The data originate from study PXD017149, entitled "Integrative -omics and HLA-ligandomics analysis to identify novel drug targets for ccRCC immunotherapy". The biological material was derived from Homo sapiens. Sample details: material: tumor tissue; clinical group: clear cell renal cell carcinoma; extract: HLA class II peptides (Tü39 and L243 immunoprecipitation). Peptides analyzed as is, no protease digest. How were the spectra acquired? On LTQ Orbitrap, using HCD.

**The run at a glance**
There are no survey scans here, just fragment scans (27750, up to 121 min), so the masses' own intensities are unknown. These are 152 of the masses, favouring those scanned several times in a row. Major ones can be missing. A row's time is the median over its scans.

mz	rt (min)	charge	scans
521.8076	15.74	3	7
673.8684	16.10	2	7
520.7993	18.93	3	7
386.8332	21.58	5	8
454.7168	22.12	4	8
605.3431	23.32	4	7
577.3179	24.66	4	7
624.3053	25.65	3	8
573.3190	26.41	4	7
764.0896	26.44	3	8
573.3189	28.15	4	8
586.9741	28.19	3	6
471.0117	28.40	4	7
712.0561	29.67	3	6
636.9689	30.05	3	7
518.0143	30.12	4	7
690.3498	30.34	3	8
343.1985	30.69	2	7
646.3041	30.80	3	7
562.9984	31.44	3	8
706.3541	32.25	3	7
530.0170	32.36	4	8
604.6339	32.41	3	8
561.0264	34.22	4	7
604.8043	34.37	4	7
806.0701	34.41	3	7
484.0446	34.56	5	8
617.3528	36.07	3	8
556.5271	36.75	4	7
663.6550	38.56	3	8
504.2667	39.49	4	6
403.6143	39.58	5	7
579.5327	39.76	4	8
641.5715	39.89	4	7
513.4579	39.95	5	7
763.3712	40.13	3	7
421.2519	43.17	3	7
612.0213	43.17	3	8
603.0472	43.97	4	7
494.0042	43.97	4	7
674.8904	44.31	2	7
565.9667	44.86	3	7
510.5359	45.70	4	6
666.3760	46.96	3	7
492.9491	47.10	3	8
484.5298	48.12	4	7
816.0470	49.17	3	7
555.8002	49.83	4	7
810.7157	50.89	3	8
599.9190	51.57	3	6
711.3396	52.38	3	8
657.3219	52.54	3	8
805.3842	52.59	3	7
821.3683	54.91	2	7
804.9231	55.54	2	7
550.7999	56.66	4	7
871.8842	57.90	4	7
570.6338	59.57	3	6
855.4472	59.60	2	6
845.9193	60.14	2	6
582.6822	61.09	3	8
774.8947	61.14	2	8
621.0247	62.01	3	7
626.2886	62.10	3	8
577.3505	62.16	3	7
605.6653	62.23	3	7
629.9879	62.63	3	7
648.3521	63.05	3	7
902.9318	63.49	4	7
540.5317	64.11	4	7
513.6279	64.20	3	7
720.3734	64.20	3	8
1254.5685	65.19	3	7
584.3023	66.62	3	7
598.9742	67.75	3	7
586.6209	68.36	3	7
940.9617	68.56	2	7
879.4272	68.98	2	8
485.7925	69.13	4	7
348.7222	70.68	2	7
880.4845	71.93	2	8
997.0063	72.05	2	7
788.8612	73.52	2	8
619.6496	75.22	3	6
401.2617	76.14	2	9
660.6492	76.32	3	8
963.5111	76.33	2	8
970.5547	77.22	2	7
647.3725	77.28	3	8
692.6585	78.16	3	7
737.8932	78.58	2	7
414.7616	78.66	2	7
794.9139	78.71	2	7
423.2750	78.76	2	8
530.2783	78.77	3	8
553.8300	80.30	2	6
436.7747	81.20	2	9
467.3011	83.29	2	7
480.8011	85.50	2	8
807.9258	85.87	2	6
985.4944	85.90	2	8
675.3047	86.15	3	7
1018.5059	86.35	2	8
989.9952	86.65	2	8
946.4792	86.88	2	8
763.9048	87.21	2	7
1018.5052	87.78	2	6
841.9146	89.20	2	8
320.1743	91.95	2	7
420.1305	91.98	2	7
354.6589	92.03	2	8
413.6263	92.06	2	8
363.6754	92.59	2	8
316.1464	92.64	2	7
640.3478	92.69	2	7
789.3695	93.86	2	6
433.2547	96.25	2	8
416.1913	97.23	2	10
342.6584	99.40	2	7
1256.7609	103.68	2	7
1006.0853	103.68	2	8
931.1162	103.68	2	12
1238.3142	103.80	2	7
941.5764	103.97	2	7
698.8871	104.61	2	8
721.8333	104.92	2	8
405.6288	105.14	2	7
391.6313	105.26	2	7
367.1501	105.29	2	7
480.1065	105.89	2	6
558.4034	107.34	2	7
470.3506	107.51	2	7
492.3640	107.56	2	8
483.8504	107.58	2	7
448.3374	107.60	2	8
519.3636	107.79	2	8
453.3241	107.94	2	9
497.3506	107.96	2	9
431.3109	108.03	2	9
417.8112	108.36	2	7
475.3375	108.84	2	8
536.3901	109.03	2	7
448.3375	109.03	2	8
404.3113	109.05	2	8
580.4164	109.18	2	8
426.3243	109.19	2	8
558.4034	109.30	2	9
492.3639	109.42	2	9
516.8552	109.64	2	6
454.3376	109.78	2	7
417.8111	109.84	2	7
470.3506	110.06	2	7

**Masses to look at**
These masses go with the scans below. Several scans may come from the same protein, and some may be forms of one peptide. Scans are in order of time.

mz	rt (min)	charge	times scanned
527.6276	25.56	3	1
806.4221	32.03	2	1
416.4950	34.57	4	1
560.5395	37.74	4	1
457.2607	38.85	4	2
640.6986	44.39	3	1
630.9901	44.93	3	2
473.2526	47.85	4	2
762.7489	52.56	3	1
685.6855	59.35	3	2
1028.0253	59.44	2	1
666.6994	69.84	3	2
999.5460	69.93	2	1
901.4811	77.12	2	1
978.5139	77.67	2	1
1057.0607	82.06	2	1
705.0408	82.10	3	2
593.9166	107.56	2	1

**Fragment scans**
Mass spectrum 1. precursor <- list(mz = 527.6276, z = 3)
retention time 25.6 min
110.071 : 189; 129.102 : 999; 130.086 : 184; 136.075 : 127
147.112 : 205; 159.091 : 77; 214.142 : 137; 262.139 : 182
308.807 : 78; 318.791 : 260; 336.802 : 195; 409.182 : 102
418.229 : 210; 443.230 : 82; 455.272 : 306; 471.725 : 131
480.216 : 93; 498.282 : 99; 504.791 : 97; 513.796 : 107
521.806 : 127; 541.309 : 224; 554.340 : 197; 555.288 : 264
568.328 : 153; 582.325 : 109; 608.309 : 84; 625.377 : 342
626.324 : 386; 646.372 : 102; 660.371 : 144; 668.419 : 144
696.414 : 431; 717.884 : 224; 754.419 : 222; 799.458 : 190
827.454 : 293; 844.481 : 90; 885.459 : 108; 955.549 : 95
Proposed sequence: ARNIVAAMKAHGVDK
Probability correct: 99%
Protein: Flavin reductase (NADPH) (BLVRB, P30043)
What each peak is: 110.07 imm. H, 129.10 y1-H2O, 130.09 y1-NH3, 147.11 y1, 262.14 y2, 409.18 int HGVD, 418.23 y4, 443.23 y8++, 455.27 b4, 504.79 b10-H2O++, 513.80 b10++, 554.34 b5, 555.29 y5, 582.33 b11++, 608.31 y6-H2O, 625.38 b6, 626.32 y6, 660.37 b13++, 668.42 a7, 696.41 b7, 717.88 b14++, 754.42 y7, 799.46 a8, 827.45 b8, 885.46 y8, 955.55 b9

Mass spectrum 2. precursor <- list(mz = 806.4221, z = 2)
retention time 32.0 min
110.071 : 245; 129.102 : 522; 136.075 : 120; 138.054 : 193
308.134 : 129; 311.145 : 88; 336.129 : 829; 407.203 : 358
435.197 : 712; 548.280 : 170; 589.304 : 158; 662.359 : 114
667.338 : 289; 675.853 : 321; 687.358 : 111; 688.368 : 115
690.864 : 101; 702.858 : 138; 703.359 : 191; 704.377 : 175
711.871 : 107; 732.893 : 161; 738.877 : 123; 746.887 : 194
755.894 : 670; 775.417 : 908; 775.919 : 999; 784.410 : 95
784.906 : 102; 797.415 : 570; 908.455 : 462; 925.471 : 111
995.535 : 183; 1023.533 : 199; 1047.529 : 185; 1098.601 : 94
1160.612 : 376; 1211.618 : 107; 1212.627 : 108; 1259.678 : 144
Proposed sequence: [Gln->pyro-Glu]-QSHVIRGYVGNRAAT
Probability correct: 99%
Protein: Pyridoxal kinase (PDXK, O00764)
What each peak is: 110.07 imm. H, 136.08 imm. Y, 308.13 a3, 336.13 b3, 407.20 a4, 435.20 b4, 548.28 b5, 589.30 y6, 667.34 b12-NH3++, 675.85 b12++, 687.36 b6-NH3, 688.37 y7, 702.86 b13-NH3++, 703.36 b13-NH3++ isotope, 704.38 b6, 746.89 b14++, 797.42 p-H2O++, 908.46 y9, 995.54 a9, 1023.53 b9, 1047.53 y10-NH3, 1160.61 y11-NH3, 1259.68 y12-NH3

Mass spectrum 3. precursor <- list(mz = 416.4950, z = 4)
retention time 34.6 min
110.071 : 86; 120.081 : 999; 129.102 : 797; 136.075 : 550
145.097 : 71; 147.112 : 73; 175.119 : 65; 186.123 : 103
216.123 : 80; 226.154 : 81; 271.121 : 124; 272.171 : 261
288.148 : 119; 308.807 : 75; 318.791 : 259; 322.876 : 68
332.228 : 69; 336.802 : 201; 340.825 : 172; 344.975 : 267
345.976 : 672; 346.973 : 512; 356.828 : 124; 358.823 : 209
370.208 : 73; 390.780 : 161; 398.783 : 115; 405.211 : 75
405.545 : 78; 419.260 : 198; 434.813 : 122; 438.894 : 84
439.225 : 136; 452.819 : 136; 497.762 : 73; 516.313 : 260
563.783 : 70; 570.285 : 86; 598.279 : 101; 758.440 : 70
Proposed sequence: FPKGVFTKELPSGKK
Probability correct: 90%
Protein: Peroxiredoxin-6 (PRDX6, P30041)
What each peak is: 120.08 imm. F, 129.10 y1-H2O, 147.11 y1, 332.23 y3, 370.21 int PSGK, 405.21 int GVFT, 419.26 y4, 516.31 y5, 758.44 y7

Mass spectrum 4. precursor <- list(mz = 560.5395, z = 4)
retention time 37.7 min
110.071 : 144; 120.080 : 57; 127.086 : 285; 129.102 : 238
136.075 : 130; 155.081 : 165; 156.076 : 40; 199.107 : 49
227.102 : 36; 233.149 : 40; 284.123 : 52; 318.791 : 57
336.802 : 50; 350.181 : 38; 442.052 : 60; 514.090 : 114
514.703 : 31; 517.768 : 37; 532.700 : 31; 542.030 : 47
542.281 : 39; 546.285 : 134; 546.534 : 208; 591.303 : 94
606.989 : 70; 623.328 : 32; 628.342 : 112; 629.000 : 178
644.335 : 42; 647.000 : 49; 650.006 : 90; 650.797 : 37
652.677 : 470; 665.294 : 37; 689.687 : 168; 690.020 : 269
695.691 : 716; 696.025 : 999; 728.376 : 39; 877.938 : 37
Proposed sequence: GPEAIARYQGRELYERPPH
Probability correct: 90%
Protein: Unconventional myosin-Ig (MYO1G, B0I1T2)
What each peak is: 110.07 imm. H, 127.09 a2, 136.08 imm. Y, 155.08 b2, 156.08 y1, 199.11 int PE-CO, 227.10 int PE, 284.12 b3, 350.18 y3, 546.29 y18++++, 546.53 y18++++ isotope, 591.30 y14+++, 629.00 y15+++, 652.68 y16+++, 695.69 y17+++, 696.03 y17+++ isotope, 877.94 y14-NH3++

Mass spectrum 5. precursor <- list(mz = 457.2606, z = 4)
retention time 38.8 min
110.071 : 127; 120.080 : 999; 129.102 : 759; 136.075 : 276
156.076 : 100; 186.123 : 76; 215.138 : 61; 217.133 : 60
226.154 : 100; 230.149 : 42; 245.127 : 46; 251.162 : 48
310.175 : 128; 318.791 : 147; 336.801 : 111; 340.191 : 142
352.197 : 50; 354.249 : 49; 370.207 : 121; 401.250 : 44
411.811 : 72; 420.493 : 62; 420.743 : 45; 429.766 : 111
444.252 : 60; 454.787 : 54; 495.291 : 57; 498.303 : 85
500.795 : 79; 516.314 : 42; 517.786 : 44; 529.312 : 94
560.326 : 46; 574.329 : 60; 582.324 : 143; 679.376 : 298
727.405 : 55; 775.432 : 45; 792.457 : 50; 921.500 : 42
Against scan 3, the neutral mass is about 163.06 Da heavier. Moved by the same mass: that scan's y1 to 310.18 (y2 here), y3 to 495.29 (y4 here), y4 to 582.32 (y5 here), y5 to 679.38 (y6 here), y7 to 921.50 (y8 here).
Proposed sequence: FPKGVFTKELPSGKKY
Probability correct: 99%
Protein: Peroxiredoxin-6 (PRDX6, P30041)
What each peak is: 120.08 imm. F, 136.08 imm. Y, 186.12 int KG, 217.13 a2, 226.15 int PK, 230.15 int TK, 245.13 b2, 310.18 y2, 340.19 y6++, 370.21 int PSGK, 401.25 int SGKK, 420.49 y15++++, 420.74 y15++++ isotope, 495.29 y4, 498.30 int PSGKK, 517.79 b9++, 529.31 b5, 560.33 y15+++, 574.33 b10++, 582.32 y5, 679.38 y6, 727.41 y13++, 775.43 y7-NH3, 792.46 y7, 921.50 y8

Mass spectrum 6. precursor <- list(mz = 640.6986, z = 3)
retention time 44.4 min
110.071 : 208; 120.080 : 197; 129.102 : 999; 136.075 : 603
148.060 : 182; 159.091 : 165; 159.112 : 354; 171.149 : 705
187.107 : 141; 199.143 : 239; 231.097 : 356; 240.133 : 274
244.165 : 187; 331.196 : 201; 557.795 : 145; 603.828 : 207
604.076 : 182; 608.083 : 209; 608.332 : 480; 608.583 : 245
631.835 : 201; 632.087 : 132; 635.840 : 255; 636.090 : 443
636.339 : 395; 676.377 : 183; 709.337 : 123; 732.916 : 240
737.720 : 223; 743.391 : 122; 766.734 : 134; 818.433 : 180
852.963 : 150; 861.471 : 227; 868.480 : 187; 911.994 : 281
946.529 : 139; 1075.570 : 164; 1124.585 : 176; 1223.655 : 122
Proposed sequence: VVEKYLLEKSRLVSQE
Probability correct: 90%
Protein: Unconventional myosin-IXb (MYO9B, Q13459)
What each peak is: 136.08 imm. Y, 148.06 y1, 171.15 a2, 199.14 b2, 818.43 y7, 852.96 y14-NH3++, 861.47 y14++, 946.53 y8, 1075.57 y9

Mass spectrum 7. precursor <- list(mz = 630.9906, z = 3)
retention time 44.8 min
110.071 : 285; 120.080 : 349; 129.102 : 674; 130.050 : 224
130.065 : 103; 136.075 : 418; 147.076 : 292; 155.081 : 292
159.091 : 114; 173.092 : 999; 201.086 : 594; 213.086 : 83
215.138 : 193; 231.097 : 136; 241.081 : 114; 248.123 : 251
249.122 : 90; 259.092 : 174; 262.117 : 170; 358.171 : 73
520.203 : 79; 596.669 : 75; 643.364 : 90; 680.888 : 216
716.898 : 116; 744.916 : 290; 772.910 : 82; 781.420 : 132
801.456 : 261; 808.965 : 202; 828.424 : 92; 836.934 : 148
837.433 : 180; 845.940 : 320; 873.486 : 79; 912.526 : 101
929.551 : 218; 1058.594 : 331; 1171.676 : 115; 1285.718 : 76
Proposed sequence: AEEEFNIEKGRLVQTQ
Probability correct: 99%
Protein: V-type proton ATPase subunit E 1 (ATP6V1E1, P36543) (or a close relative)
What each peak is: 120.08 imm. F, 130.05 y1-NH3, 147.08 y1, 173.09 a2, 201.09 b2, 231.10 y2-NH3, 241.08 int EE-H2O, 248.12 y2, 259.09 int EE, 262.12 int FN, 358.17 y3-H2O, 520.20 int EEFN, 643.36 y11++, 716.90 y12++, 772.91 y13-NH3++, 781.42 y13++, 801.46 y7, 836.93 y14-H2O++, 837.43 y14-NH3++, 845.94 y14++, 912.53 y8-NH3, 929.55 y8, 1058.59 y9, 1171.68 y10, 1285.72 y11

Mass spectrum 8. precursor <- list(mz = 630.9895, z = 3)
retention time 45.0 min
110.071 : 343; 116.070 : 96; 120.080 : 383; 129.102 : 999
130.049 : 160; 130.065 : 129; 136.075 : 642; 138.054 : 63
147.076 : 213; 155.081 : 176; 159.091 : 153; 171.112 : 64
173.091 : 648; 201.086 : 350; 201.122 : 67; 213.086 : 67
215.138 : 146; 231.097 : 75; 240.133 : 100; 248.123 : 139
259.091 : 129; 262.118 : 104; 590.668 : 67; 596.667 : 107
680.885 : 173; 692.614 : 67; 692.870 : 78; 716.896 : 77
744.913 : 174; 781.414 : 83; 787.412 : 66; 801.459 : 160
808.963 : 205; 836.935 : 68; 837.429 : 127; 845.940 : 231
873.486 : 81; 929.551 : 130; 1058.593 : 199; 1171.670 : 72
Same precursor as scan 7 and at about the same time. Recurring here: scan 7's y2, y7, y8, y9, y10, y12++, y13++ and y14++.
Proposed sequence: AEEEFNIEKGRLVQTQ
Probability correct: 99%
Protein: V-type proton ATPase subunit E 1 (ATP6V1E1, P36543) (or a close relative)
What each peak is: 120.08 imm. F, 130.05 y1-NH3, 147.08 y1, 173.09 a2, 201.09 b2, 231.10 y2-NH3, 248.12 y2, 259.09 int EE, 262.12 int FN, 716.90 y12++, 781.41 y13++, 801.46 y7, 836.94 y14-H2O++, 837.43 y14-NH3++, 845.94 y14++, 929.55 y8, 1058.59 y9, 1171.67 y10

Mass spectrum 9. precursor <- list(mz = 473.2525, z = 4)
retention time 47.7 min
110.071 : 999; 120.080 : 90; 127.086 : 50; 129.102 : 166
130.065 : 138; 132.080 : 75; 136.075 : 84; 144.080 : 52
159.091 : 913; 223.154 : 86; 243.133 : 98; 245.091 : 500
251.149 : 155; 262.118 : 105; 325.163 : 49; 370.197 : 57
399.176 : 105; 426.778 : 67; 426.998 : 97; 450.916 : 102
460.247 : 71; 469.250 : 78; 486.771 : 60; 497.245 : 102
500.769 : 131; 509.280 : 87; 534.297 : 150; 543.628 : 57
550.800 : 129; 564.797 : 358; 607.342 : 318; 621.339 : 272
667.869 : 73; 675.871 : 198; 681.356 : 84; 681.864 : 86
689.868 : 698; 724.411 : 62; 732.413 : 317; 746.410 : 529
Proposed sequence: GPGREYRALQLHLHWG
Probability correct: 90%
Protein: Carbonic anhydrase 9 (CA9, Q16790)
What each peak is: 110.07 imm. H, 127.09 a2, 136.08 imm. Y, 159.09 imm. W, 223.15 int LH-CO, 251.15 int LH, 262.12 y2, 325.16 y5++, 399.18 y3, 460.25 b12+++, 469.25 a5, 497.25 b5, 500.77 b9++, 543.63 b14+++, 564.80 b10++, 621.34 b11++, 681.36 b12-NH3++, 689.87 b12++, 746.41 b13++

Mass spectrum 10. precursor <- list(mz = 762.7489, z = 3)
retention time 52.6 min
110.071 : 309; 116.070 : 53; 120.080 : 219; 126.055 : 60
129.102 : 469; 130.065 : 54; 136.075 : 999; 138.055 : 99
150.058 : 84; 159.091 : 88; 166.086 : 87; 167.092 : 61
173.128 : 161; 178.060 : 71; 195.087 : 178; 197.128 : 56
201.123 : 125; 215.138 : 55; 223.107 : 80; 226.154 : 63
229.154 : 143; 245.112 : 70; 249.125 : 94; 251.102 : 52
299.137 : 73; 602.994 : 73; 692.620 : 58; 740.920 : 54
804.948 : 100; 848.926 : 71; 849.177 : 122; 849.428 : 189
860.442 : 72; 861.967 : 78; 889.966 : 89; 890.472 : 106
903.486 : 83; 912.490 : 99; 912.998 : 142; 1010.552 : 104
Proposed sequence: KPYPVRAKITYYQNTLTVM
Probability correct: 90%
Protein: Protein ERGIC-53 (LMAN1, P49257)
What each peak is: 136.08 imm. Y, 150.06 y1, 226.15 b2, 249.13 y2, 740.92 b12++, 804.95 b13++, 861.97 b14++, 903.49 b15-H2O++, 912.49 b15++, 913.00 b15++ isotope, 1010.55 b17-H2O++

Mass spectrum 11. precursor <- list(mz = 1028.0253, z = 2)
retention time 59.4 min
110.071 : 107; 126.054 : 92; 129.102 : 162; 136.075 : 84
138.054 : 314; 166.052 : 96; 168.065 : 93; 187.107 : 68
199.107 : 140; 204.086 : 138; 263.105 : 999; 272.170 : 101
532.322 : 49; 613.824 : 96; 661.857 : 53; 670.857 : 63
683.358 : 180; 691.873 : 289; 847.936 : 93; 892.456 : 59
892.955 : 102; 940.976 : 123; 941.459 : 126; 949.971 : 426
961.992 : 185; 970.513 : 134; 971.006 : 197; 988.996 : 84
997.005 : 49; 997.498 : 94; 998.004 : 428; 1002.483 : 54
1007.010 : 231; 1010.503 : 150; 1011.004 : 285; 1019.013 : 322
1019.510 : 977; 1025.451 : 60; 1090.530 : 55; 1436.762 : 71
Proposed sequence: DVETIDRFNNYRLFPR
Probability correct: 90%
Protein: ERO1-like protein alpha (ERO1A, Q96HE7)
What each peak is: 136.08 imm. Y, 187.11 a2, 272.17 y2, 532.32 y4, 613.82 y9++, 683.36 y10-NH3++, 691.87 y10++, 847.94 y13-NH3++, 892.46 b14++, 892.96 b14++ isotope, 940.98 b15++, 961.99 y15-NH3++, 970.51 y15++, 971.01 y15++ isotope, 1019.01 p-H2O++, 1019.51 p-NH3++, 1090.53 b9

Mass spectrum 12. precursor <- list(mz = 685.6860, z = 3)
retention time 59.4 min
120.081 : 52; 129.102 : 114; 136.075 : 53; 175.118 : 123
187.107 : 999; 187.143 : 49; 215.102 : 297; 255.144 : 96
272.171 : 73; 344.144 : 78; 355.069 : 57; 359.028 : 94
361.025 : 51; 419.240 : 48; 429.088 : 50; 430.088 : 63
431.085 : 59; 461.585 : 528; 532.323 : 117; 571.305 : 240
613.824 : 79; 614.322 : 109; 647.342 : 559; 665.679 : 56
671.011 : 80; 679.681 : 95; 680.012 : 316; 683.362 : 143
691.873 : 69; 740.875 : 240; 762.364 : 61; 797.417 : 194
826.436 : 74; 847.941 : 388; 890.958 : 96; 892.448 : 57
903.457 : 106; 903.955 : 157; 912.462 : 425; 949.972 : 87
Same neutral mass as scan 11, at another charge and at about the same time. Shared peaks include scan 11's y2, y4, y9++ and y10++.
Proposed sequence: DVETIDRFNNYRLFPR
Probability correct: 99%
Protein: ERO1-like protein alpha (ERO1A, Q96HE7)
What each peak is: 120.08 imm. F, 136.08 imm. Y, 175.12 y1, 187.11 a2, 215.10 b2, 255.14 y2-NH3, 272.17 y2, 344.14 b3, 419.24 y3, 532.32 y4, 571.31 y13+++, 613.82 y9++, 614.32 y14+++, 647.34 y15+++, 679.68 p-H2O+++, 680.01 p-NH3+++, 683.36 y10-NH3++, 691.87 y10++, 740.88 y11-NH3++, 762.36 b12++, 797.42 y12-NH3++, 847.94 y13-NH3++, 912.46 y14-NH3++

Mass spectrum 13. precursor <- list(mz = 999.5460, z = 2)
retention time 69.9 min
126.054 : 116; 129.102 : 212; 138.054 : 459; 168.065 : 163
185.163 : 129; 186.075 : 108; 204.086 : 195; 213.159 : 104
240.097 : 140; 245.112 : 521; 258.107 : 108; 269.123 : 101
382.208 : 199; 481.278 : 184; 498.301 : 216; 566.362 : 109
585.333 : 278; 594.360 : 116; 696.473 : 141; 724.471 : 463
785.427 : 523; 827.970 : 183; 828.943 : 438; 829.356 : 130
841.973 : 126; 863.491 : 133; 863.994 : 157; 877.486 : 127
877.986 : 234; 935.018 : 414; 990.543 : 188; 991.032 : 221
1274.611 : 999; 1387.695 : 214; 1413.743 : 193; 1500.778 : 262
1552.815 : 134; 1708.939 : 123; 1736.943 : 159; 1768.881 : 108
Proposed sequence: VLERLLPYWNERIAPE
Probability correct: 99%
Protein: Bisphosphoglycerate mutase (BPGM, P07738)
What each peak is: 185.16 a2, 213.16 b2, 245.11 y2, 481.28 b4-NH3, 498.30 b4, 585.33 y5, 594.36 b5-NH3, 696.47 a6, 724.47 b6, 785.43 b12++, 828.94 y13++, 841.97 b13++, 877.49 b14++, 877.99 b14++ isotope, 990.54 p-H2O++, 991.03 p-NH3++, 1274.61 y10, 1387.70 y11, 1413.74 b11, 1500.78 y12, 1552.82 b12-NH3, 1736.94 b14-NH3, 1768.88 y14-NH3

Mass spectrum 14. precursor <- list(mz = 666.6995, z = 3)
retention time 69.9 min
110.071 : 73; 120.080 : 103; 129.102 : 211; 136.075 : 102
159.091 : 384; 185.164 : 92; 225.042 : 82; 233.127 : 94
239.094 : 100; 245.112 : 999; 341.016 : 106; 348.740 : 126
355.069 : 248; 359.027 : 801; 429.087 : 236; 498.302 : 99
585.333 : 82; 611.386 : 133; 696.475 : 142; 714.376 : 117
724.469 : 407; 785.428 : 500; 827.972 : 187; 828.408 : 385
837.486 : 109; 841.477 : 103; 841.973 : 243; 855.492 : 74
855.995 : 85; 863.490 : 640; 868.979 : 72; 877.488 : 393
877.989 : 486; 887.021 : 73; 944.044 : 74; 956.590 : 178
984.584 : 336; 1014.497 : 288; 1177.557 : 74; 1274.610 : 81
The same neutral mass as scan 13, in a different charge state and at about the same time. Shared peaks include scan 13's b4, b6, b12++, b13++, b14++, y2, y5 and y10.
Proposed sequence: VLERLLPYWNERIAPE
Probability correct: 99%
Protein: Bisphosphoglycerate mutase (BPGM, P07738)
What each peak is: 136.08 imm. Y, 159.09 imm. W, 185.16 a2, 245.11 y2, 498.30 b4, 585.33 y5, 611.39 b5, 696.48 a6, 714.38 y6, 724.47 b6, 785.43 b12++, 841.97 b13++, 868.98 b14-NH3++, 877.49 b14++, 877.99 b14++ isotope, 956.59 a8, 984.58 b8, 1014.50 y8, 1177.56 y9, 1274.61 y10

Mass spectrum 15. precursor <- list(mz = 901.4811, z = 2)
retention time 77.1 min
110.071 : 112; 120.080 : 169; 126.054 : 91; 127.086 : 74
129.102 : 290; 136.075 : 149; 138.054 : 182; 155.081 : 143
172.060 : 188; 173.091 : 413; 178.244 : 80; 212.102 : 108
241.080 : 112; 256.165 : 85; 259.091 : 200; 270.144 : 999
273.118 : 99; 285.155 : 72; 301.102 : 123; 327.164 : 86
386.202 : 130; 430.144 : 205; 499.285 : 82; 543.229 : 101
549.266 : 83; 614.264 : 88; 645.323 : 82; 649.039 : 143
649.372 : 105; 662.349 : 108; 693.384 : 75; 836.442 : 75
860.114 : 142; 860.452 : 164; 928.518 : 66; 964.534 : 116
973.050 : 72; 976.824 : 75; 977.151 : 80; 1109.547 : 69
Proposed sequence: ITGNIYIYNGPVLGGPPG
Probability correct: 90%
Protein: Tumor necrosis factor receptor superfamily member 3 (LTBR, P36941)
What each peak is: 136.08 imm. Y, 155.08 y2-H2O, 173.09 y2, 212.10 int GGP, 270.14 y3, 273.12 int TGN, 285.16 int GNI, 327.16 y4, 386.20 b4, 499.29 b5, 645.32 b6-NH3, 662.35 b6, 693.38 y8, 1109.55 b10

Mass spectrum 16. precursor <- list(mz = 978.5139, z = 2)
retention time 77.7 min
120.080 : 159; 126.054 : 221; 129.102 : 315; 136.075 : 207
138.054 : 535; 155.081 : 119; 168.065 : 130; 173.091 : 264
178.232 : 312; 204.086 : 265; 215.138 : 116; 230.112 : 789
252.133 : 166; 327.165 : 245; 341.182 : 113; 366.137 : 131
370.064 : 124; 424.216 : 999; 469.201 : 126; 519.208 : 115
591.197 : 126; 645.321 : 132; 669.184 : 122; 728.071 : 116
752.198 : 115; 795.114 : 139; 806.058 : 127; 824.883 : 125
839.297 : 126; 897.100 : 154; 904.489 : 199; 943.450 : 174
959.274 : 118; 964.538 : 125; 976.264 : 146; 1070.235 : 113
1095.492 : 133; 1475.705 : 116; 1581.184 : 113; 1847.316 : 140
Proposed sequence: ITGNIYIYNGPVLGGPPGPG
Probability correct: 90%
Protein: Tumor necrosis factor receptor superfamily member 3 (LTBR, P36941)
What each peak is: 136.08 imm. Y, 155.08 y2-H2O, 173.09 y2, 215.14 b2, 230.11 y3, 252.13 int GPP, 327.17 y4, 424.22 y5, 645.32 b6-NH3, 904.49 y11

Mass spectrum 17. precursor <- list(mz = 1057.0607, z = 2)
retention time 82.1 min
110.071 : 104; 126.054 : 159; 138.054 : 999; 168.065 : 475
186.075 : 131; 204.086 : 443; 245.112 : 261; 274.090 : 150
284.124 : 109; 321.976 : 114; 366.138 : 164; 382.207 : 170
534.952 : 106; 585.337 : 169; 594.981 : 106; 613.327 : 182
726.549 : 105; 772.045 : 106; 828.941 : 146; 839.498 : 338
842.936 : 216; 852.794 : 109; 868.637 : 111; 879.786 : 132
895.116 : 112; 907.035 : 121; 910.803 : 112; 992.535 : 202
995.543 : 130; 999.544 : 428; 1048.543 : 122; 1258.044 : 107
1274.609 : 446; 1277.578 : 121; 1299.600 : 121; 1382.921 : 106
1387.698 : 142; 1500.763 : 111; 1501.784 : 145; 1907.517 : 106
Against scan 13, the neutral mass is about 115.03 Da heavier. The peaks in common include that scan's y2, y5, y10, y11, y12 and y13++. Moved by the same mass, divided by the ion's charge: scan 13's b4 to 613.33 (b5 here), b6 to 839.50 (b7 here), b12++ to 842.94 (b13++ here).
Proposed sequence: DVLERLLPYWNERIAPE
Probability correct: 99%
Protein: Bisphosphoglycerate mutase (BPGM, P07738)
What each peak is: 245.11 y2, 585.34 y5, 613.33 b5, 828.94 y13++, 839.50 b7, 842.94 b13++, 999.54 y16++, 1048.54 p-NH3++, 1274.61 y10, 1387.70 y11, 1500.76 y12

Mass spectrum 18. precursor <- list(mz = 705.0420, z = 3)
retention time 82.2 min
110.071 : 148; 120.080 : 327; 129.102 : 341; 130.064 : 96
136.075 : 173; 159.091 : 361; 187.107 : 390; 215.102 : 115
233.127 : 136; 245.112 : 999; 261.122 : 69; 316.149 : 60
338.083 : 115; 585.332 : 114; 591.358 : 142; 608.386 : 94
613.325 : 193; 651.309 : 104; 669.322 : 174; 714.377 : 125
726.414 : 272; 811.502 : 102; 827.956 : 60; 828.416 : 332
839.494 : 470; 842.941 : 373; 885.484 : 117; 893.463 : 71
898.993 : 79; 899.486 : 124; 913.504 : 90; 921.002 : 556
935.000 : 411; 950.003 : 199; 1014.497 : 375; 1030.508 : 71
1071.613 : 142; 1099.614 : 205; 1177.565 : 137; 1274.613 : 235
The same neutral mass as scan 17, in a different charge state and at about the same time. The peaks in common include that scan's b5, b7, b13++, y2, y5 and y10.
Proposed sequence: DVLERLLPYWNERIAPE
Probability correct: 99%
Protein: Bisphosphoglycerate mutase (BPGM, P07738)
What each peak is: 136.08 imm. Y, 159.09 imm. W, 187.11 a2, 215.10 b2, 233.13 int PY-CO, 245.11 y2, 261.12 int PY, 316.15 y3, 585.33 y5, 613.33 b5, 714.38 y6, 726.41 b6, 811.50 a7, 828.42 y7, 839.49 b7, 842.94 b13++, 893.46 y14++, 899.49 b14++, 935.00 b15++, 950.00 y15++, 1014.50 y8, 1071.61 a9, 1099.61 b9, 1177.57 y9, 1274.61 y10

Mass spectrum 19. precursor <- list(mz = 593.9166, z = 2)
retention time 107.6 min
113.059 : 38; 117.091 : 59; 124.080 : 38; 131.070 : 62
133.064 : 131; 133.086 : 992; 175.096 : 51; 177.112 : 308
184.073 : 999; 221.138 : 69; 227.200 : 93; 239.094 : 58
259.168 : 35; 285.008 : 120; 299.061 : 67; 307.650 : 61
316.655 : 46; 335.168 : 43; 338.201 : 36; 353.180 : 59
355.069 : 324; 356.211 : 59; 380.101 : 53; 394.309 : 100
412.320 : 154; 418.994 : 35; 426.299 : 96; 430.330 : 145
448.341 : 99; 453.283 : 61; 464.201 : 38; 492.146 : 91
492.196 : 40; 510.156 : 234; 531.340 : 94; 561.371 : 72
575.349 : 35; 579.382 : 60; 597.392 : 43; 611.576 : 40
Proposed sequence: none found

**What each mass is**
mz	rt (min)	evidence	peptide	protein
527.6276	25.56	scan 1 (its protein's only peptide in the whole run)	ARNIVAAMKAHGVDK	BLVRB (rests on one peptide)
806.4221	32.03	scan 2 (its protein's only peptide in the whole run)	[Gln->pyro-Glu]-QSHVIRGYVGNRAAT	PDXK (rests on one peptide)
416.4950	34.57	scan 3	FPKGVFTKELPSGKK	PRDX6
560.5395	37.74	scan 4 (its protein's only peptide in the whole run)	GPEAIARYQGRELYERPPH	MYO1G (rests on one peptide)
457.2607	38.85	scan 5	FPKGVFTKELPSGKKY	PRDX6
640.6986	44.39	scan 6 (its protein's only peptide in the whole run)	VVEKYLLEKSRLVSQE	MYO9B (rests on one peptide)
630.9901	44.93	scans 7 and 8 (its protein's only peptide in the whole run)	AEEEFNIEKGRLVQTQ	ATP6V1E1 (or a close relative) (rests on one peptide)
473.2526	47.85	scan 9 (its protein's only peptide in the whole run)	GPGREYRALQLHLHWG	CA9 (rests on one peptide)
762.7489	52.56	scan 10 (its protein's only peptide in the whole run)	KPYPVRAKITYYQNTLTVM	LMAN1 (rests on one peptide)
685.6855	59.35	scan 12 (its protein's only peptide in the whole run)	DVETIDRFNNYRLFPR	ERO1A (rests on one peptide)
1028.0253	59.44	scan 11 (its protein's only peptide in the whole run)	DVETIDRFNNYRLFPR	ERO1A (rests on one peptide)
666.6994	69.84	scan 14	VLERLLPYWNERIAPE	BPGM
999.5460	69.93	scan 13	VLERLLPYWNERIAPE	BPGM
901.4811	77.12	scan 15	ITGNIYIYNGPVLGGPPG	LTBR
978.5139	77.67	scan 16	ITGNIYIYNGPVLGGPPGPG	LTBR
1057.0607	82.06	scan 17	DVLERLLPYWNERIAPE	BPGM
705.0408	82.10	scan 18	DVLERLLPYWNERIAPE	BPGM
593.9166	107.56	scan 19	unlabelled	-

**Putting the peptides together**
- Scans 3 and 5: 2 peptides of Peroxiredoxin-6 (PRDX6, P30041). These scans cover residues 202-217 of its 224 residues.
- Scans 13, 14, 17 and 18: 2 peptides of Bisphosphoglycerate mutase (BPGM, P07738). These scans cover residues 160-176 of its 259 residues.
- Scans 15 and 16: 2 peptides of Tumor necrosis factor receptor superfamily member 3 (LTBR, P36941). These scans cover residues 357-376 of its 435 residues.